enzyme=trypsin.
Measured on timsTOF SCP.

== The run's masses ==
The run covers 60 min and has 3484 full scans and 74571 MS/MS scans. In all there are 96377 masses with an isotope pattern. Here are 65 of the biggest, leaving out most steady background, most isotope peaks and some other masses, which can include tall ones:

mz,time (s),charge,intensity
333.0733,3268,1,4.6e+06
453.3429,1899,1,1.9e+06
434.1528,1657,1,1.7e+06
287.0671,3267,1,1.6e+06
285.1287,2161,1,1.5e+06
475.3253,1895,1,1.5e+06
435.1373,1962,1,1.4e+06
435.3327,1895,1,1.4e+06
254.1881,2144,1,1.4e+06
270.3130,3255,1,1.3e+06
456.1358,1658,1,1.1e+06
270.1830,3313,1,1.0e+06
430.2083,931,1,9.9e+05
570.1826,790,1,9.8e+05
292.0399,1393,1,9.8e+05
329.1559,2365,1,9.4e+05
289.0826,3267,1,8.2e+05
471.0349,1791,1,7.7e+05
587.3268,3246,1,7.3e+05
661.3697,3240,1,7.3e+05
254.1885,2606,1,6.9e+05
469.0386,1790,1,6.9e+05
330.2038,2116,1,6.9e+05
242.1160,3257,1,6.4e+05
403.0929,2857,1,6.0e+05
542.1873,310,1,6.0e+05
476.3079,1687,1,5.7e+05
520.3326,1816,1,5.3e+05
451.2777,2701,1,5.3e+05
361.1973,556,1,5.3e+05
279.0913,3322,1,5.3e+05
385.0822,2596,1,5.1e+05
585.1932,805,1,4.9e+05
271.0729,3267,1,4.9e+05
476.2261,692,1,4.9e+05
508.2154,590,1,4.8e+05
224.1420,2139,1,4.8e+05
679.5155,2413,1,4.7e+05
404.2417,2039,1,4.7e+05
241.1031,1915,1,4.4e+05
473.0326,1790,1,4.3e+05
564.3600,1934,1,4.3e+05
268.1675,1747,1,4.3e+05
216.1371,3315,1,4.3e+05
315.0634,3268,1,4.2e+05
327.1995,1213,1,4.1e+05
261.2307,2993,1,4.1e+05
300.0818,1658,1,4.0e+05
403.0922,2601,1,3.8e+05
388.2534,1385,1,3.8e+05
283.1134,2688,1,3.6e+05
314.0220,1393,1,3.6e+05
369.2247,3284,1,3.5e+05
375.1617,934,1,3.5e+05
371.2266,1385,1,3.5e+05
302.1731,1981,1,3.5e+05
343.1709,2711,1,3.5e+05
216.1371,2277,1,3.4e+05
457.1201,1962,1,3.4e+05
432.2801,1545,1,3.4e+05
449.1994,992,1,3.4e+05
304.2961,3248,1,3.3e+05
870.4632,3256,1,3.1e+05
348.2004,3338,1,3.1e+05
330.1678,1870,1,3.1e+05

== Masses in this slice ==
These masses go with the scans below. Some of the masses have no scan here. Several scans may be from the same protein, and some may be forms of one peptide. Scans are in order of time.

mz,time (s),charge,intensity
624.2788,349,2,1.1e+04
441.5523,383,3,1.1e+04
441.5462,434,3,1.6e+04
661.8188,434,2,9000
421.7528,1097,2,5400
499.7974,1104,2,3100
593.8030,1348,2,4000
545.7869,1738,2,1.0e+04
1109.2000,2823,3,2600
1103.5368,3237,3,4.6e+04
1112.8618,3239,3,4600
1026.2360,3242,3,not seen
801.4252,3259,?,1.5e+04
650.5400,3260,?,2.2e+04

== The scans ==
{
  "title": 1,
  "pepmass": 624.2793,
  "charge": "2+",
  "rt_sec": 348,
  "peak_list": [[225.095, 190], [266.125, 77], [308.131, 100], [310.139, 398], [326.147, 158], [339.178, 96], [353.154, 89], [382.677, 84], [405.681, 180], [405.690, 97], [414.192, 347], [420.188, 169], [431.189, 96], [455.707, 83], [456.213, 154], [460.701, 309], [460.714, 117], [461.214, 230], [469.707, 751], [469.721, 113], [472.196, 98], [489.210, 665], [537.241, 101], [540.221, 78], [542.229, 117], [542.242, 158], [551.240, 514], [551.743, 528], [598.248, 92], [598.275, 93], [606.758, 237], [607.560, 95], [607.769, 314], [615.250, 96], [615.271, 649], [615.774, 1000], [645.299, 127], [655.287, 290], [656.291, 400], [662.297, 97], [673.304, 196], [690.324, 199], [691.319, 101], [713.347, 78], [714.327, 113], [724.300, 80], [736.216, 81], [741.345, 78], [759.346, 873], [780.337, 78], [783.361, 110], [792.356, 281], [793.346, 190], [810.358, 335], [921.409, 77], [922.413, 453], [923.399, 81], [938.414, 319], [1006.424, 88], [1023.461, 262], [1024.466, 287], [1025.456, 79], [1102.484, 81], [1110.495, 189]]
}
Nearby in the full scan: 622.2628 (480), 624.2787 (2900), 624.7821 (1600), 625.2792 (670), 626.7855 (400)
Best match: HSTYPSHQYQ
Match confidence: 99%
Runners-up: nothing close
Peaks accounted for: 310.139 y2; 662.297 y5; 759.346 y6; 922.413 y7; 1023.461 y8; 1110.495 y9; 225.095 b2; 326.147 b3; 489.210 b4; 673.304 b6; 810.358 b7; 405.681 b7 2+; 938.414 b8; 469.707 b8 2+; 551.240 b9 2+; 420.188 y3-H2O; 741.345 y6-H2O; 1006.424 y8-NH3; 308.131 b3-H2O; 655.287 b6-H2O; 792.356 b7-H2O; 460.701 b8-H2O 2+; 542.242 b9-H2O 2+; 461.214 a4; 645.299 a6; 615.271 p-H2O 2+; 615.774 p-NH3 2+; 266.125 int(HQ); 551.743 b9 2+ 13C; 1024.466 y8 13C

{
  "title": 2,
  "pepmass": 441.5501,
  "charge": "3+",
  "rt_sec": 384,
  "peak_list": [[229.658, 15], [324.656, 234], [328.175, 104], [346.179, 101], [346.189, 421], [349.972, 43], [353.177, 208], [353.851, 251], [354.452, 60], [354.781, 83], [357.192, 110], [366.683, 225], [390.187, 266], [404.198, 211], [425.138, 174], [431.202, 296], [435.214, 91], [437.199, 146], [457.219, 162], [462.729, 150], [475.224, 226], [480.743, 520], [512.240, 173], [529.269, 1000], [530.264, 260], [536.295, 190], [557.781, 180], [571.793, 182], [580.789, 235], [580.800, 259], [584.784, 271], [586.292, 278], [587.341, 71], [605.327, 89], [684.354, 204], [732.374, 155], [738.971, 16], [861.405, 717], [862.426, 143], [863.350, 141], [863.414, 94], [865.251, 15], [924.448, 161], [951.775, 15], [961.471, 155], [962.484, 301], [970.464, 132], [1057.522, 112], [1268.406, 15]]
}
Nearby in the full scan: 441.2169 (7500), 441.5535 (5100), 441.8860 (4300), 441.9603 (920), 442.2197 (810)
Best match: YTPVEEKENGR at M+1
Match confidence: 99%
Runners-up: nothing close
Peaks accounted for: 346.179 y3; 475.224 y4; 732.374 y6; 366.683 y6 2+; 861.405 y7; 431.202 y7 2+; 480.743 y8 2+; 1057.522 y9; 529.269 y9 2+; 353.177 y9 3+; 457.219 y4-H2O; 586.292 y5-NH3; 435.214 p-H2O 3+

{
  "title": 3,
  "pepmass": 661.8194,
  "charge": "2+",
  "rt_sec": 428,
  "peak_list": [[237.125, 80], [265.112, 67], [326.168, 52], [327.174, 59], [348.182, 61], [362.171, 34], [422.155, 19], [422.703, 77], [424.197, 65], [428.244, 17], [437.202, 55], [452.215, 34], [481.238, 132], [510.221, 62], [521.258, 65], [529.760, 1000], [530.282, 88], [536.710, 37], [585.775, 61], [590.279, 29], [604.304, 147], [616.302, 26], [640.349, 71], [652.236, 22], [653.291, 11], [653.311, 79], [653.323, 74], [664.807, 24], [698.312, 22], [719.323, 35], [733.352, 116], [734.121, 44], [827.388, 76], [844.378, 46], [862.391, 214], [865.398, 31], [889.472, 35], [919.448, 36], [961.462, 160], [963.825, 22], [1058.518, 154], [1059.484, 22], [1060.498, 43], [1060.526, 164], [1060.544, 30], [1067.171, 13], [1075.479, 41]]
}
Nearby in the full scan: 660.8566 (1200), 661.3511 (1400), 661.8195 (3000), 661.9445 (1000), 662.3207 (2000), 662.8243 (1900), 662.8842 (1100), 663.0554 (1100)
Best match: YTPVEEKEN[Deamidated]GR
Match confidence: 75%
Runners-up: nothing close
Peaks accounted for: 604.304 y5; 733.352 y6; 862.391 y7; 961.462 y8; 481.238 y8 2+; 1058.518 y9; 529.760 y9 2+; 362.171 b3; 590.279 b5; 719.323 b6; 844.378 y7-H2O; 237.125 a2; 653.311 p-NH3 2+

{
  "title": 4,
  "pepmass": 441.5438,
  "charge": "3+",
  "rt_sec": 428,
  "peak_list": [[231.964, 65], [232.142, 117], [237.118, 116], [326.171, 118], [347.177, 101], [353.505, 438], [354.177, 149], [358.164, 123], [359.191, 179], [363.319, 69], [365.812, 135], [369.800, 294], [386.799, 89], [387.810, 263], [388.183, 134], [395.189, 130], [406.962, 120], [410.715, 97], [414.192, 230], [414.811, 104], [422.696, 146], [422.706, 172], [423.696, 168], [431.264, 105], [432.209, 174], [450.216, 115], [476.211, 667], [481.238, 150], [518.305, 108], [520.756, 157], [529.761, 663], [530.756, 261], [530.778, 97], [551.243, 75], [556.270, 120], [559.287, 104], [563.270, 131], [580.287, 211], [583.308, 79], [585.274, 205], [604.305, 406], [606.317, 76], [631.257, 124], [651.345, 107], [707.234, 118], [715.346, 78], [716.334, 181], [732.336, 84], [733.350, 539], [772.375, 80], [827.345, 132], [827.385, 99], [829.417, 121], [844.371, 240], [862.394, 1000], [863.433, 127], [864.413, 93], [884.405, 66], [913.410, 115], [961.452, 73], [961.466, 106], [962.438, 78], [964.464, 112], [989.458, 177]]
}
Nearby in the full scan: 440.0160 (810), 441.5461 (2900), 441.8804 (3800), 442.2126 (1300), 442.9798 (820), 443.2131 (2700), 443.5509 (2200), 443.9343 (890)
Best match: YTPVEEKEN[Deamidated]GR
Match confidence: 95%
Runners-up: nothing close
Peaks accounted for: 232.142 y2; 476.211 y4; 604.305 y5; 733.350 y6; 862.394 y7; 961.452 y8; 481.238 y8 2+; 529.761 y9 2+; 580.287 y10 2+; 715.346 y6-H2O; 422.696 y7-H2O 2+; 520.756 y9-H2O 2+; 829.417 b7-H2O; 326.171 int(PVE); 358.164 int(VEE); 583.308 int(PVEEK)

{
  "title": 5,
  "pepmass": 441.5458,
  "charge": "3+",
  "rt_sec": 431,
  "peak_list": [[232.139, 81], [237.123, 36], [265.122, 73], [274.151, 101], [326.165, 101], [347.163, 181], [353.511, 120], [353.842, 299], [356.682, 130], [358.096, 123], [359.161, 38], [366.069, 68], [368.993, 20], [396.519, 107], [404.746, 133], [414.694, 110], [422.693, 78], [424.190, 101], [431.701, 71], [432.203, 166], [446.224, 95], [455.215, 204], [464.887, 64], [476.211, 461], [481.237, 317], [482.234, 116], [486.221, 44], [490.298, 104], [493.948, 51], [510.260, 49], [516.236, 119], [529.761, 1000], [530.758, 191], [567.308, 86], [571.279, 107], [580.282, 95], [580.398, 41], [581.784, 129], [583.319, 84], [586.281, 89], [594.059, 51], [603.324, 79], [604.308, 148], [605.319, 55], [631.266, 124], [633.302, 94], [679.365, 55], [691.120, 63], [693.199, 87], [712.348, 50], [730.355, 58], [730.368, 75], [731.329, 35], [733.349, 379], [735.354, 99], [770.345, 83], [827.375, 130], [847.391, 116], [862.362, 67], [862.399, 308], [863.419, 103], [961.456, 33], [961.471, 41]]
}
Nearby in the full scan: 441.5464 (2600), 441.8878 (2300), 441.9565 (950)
Same precursor as scan 4 and at about the same time. Recurring here: scan 4's y4, y5, y6, y7, y8, y8 2+, y9 2+ and y10 2+.
Best match: YTPVEEKEN[Deamidated]GR
Match confidence: 98%
Runners-up: nothing close
Peaks accounted for: 232.139 y2; 347.163 y3; 476.211 y4; 604.308 y5; 733.349 y6; 862.399 y7; 431.701 y7 2+; 961.456 y8; 481.237 y8 2+; 529.761 y9 2+; 353.511 y9 3+; 580.282 y10 2+; 265.122 b2; 422.693 y7-H2O 2+; 571.279 y10-H2O 2+; 237.123 a2; 455.215 int(PVEE); 516.236 int(EEKE)

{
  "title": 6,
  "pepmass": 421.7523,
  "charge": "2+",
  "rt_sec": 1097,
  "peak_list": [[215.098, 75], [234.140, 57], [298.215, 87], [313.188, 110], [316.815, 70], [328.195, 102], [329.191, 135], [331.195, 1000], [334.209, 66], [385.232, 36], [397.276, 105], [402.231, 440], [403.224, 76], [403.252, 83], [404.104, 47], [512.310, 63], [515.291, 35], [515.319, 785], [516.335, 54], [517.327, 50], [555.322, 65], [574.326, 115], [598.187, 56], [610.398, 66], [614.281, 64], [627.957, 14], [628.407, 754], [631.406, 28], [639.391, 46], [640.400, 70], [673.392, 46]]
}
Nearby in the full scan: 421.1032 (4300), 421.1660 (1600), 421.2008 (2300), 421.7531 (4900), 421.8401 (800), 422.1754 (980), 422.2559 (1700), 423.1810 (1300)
Best match: DVLIAPSK
Match confidence: 90%
Runners-up: nothing close
Peaks accounted for: 234.140 y2; 331.195 y3; 402.231 y4; 515.319 y5; 628.407 y6; 512.310 b5; 313.188 y3-H2O; 610.398 y6-H2O; 397.276 int(VLIA)

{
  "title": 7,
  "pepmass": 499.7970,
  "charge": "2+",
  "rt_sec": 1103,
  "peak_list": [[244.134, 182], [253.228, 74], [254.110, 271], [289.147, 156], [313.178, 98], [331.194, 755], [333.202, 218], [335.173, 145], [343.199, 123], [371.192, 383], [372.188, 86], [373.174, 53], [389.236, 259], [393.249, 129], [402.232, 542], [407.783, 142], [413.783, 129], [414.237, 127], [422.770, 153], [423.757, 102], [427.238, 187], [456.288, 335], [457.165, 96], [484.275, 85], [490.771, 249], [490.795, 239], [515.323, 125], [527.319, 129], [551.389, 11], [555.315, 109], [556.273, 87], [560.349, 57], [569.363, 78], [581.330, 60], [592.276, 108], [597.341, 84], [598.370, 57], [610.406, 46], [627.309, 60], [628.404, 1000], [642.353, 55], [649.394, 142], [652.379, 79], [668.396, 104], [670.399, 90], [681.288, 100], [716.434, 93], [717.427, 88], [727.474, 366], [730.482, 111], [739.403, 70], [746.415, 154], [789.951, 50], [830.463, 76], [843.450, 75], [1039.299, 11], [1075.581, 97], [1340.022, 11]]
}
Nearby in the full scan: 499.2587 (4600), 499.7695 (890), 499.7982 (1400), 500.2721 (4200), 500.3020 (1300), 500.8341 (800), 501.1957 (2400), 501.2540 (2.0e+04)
Compared with scan 6, this peptide measures about 156.09 Da heavier. Recurring here: that scan's y3, y4, y5 and y6. Shifted by that mass: that scan's b5 to 668.396 (b6 here).
Best match: [Formyl]-KDVLIAPSK
Match confidence: 65%
Runners-up: K[Formyl]DVLIAPSK 20%
Positional isomers that this scan does not fully resolve.
Peaks accounted for (first sequence): 331.194 y3; 402.232 y4; 515.323 y5; 628.404 y6; 727.474 y7; 371.192 b3; 484.275 b4; 668.396 b6; 254.110 b2-H2O; 343.199 a3; 490.795 p-H2O 2+

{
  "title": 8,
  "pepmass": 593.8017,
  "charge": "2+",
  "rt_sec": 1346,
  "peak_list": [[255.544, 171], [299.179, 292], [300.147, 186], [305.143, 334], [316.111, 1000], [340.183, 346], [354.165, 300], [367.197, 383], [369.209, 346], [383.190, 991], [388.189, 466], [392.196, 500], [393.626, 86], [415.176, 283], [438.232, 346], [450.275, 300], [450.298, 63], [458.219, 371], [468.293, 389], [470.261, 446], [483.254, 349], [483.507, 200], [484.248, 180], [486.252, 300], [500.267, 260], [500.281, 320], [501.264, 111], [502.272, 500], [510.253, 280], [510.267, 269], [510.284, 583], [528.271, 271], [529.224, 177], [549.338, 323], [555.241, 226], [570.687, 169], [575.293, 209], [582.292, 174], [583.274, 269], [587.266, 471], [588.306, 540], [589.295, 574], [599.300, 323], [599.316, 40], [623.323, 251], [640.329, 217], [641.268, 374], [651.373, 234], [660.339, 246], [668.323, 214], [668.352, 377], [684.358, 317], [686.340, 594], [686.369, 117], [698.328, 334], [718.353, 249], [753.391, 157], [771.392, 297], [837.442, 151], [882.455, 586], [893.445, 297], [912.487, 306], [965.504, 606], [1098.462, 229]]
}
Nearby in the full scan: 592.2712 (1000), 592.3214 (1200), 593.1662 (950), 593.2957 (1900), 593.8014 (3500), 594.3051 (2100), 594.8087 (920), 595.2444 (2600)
Best match: VAEDIASPVTAN
Match confidence: 75%
Runners-up: nothing close
Peaks accounted for: 305.143 y3; 501.264 y5; 588.306 y6; 415.176 b4; 528.271 b5; 599.300 b6; 686.340 b7; 882.455 b9; 483.254 y5-H2O; 484.248 y5-NH3; 510.253 b5-H2O; 668.323 b7-H2O; 965.504 b10-H2O; 500.267 a5; 316.111 int(AED)

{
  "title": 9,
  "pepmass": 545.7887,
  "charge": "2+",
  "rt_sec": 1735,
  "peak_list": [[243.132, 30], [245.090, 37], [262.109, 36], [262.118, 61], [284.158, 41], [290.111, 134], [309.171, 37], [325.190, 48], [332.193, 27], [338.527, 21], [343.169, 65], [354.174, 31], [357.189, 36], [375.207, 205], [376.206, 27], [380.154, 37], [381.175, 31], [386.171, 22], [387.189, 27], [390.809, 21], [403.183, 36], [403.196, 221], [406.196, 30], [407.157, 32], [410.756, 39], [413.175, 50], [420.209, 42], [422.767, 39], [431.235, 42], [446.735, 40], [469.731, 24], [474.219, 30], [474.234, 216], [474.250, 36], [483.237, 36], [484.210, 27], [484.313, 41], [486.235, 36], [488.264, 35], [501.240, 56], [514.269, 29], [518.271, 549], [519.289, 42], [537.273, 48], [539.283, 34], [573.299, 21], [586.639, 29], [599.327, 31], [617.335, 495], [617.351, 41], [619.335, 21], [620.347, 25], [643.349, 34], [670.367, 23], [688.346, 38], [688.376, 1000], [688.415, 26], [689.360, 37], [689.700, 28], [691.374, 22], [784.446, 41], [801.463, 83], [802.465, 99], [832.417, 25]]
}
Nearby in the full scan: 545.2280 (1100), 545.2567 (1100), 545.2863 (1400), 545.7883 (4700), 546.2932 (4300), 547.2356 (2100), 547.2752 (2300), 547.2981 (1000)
Best match: [Formyl]-NFIAVSAANR
Match confidence: 90%
Runners-up: nothing close
Peaks accounted for: 431.235 y4; 518.271 y5; 617.335 y6; 309.171 y6 2+; 688.376 y7; 801.463 y8; 290.111 b2; 403.196 b3; 474.234 b4; 573.299 b5; 343.169 y3-NH3; 501.240 y5-NH3; 599.327 y6-H2O; 670.367 y7-H2O; 386.171 b3-NH3; 262.118 a2; 375.207 a3; 537.273 p-NH3 2+

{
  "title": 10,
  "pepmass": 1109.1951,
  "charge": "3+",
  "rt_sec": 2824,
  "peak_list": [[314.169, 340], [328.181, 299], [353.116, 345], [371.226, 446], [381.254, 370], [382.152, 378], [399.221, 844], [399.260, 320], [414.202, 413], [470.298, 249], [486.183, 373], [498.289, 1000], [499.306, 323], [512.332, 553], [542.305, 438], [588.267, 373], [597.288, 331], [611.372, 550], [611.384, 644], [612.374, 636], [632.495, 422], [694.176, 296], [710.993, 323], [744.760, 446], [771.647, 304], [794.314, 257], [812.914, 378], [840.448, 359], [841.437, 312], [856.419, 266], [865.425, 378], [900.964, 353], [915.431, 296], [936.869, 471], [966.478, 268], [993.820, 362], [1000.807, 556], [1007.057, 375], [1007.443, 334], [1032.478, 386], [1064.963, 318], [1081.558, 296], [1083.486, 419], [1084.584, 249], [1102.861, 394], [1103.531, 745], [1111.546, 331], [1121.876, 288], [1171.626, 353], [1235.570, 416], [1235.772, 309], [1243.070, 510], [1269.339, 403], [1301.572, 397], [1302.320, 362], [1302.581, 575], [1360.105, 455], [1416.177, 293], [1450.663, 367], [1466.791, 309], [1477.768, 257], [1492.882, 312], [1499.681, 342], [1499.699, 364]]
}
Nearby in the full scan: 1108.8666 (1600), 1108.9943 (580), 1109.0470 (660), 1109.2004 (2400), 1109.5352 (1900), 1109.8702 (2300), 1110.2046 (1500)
Best match: VDIVAINDPFIDLNYMVYM[Oxidation]FQ[Deamidated]YDSTHGK
Match confidence: 40%
Runners-up: VDIVAINDPFIDLNYM[Oxidation]VYMFQ[Deamidated]YDSTHGK 35%
Positional isomers that this scan does not fully resolve.
Peaks accounted for (first sequence): 1083.486 y9; 1007.443 y16 2+; 1064.963 y17 2+; 1499.681 y25 2+; 328.181 b3; 498.289 b5; 611.372 b6; 840.448 b8; 1084.584 b10; 470.298 a5; 1103.531 p-NH3 3+

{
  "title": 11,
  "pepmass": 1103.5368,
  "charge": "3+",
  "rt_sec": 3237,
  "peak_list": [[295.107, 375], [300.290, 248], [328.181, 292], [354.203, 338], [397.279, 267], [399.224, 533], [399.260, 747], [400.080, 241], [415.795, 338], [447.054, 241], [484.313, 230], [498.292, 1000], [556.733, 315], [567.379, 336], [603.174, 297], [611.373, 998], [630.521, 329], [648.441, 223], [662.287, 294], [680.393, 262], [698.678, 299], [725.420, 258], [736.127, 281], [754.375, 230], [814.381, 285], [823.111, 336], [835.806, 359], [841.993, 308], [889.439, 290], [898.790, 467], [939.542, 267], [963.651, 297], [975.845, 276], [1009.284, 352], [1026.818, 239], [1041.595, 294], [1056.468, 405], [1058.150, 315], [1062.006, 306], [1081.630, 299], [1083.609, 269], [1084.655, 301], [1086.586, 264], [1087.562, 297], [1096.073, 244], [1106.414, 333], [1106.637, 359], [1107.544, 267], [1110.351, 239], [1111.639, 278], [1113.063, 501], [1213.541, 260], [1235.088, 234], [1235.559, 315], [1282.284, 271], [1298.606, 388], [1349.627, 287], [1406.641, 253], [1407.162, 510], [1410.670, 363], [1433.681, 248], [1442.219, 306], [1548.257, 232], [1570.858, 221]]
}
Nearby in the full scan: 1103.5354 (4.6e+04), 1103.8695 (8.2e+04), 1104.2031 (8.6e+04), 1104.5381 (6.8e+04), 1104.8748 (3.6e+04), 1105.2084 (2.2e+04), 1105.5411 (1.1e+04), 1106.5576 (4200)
Best match: VDIVAINDPFIDLNYMVYMFQYDSTHGK
Match confidence: 90%
Runners-up: nothing close
Peaks accounted for: 1213.541 y10; 1056.468 y17 2+; 1235.088 y20 2+; 1349.627 y22 2+; 328.181 b3; 498.292 b5; 611.373 b6; 725.420 b7

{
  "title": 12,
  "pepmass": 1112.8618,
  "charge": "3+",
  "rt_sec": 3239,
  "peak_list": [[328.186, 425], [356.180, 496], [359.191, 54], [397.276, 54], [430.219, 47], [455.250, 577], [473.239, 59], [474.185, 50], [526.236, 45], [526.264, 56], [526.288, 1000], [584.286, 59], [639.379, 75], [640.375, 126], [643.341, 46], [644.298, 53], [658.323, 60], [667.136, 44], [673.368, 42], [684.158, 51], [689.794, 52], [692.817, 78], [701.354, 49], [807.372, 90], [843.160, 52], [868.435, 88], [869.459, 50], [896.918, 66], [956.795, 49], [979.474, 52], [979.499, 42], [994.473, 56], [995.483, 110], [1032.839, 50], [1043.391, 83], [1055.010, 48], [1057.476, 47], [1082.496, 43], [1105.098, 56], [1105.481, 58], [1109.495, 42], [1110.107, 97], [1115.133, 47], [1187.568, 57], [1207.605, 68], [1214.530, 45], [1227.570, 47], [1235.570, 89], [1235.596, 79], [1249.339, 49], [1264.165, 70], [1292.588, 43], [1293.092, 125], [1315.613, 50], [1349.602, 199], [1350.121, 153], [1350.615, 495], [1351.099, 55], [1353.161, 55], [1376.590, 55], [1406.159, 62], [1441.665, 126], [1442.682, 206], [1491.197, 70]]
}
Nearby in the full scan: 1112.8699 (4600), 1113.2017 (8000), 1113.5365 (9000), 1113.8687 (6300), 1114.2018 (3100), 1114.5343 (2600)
Best match: [Formyl]-VDIVAINDPFIDLNYMVYMFQYDSTHGK
Match confidence: 40%
Runners-up: nothing close
Peaks accounted for: 644.298 y6; 807.372 y7; 1082.496 y9; 1376.590 y11; 1292.588 y21 2+; 1349.602 y22 2+; 1406.159 y23 2+; 1441.665 y24 2+; 1491.197 y25 2+; 994.473 y25 3+; 356.180 b3; 455.250 b4; 526.288 b5; 639.379 b6; 868.435 b8; 328.186 a3; 473.239 int(DPFI); 1293.092 y21 2+ 13C

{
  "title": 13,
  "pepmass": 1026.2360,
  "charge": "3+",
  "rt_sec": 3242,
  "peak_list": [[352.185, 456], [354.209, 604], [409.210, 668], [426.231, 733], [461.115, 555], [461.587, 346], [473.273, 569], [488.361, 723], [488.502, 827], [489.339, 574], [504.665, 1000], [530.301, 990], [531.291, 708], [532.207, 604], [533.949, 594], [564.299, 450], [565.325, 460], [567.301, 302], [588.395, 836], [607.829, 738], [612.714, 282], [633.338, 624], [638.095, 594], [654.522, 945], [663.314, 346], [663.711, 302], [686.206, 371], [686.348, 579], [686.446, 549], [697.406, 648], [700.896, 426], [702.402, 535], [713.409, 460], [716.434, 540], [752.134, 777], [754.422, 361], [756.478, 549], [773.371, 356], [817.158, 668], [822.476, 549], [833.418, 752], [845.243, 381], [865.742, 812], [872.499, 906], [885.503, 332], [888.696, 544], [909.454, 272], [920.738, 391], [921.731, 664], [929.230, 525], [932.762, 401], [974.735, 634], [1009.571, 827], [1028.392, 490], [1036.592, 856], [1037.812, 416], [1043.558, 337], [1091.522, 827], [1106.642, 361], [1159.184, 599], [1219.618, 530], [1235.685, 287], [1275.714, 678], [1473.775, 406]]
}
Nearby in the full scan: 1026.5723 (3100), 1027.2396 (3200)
Best match: [Formyl]-IAIFGATGQTGLTTLAQAVQAGYEVTVLVR
Match confidence: 40%
Runners-up: nothing close
Peaks accounted for: 686.446 y6; 1106.642 y10; 473.273 b4; 530.301 b5; 1473.775 b15; 1036.592 y20-NH3 2+

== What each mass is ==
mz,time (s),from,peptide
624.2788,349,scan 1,HSTYPSHQYQ
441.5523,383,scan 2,YTPVEEKENGR at M+1
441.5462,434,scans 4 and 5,YTPVEEKEN[Deamidated]GR
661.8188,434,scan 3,YTPVEEKEN[Deamidated]GR (uncertain)
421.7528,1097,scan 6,DVLIAPSK
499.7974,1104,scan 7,[Formyl]-KDVLIAPSK (site uncertain)
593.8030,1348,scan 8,VAEDIASPVTAN (uncertain)
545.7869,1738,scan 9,[Formyl]-NFIAVSAANR
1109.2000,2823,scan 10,VDIVAINDPFIDLNYMVYM[Oxidation]FQ[Deamidated]YDSTHGK (only a guess)
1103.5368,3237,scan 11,VDIVAINDPFIDLNYMVYMFQYDSTHGK
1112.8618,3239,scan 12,[Formyl]-VDIVAINDPFIDLNYMVYMFQYDSTHGK (only a guess)
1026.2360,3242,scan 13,[Formyl]-IAIFGATGQTGLTTLAQAVQAGYEVTVLVR (only a guess)
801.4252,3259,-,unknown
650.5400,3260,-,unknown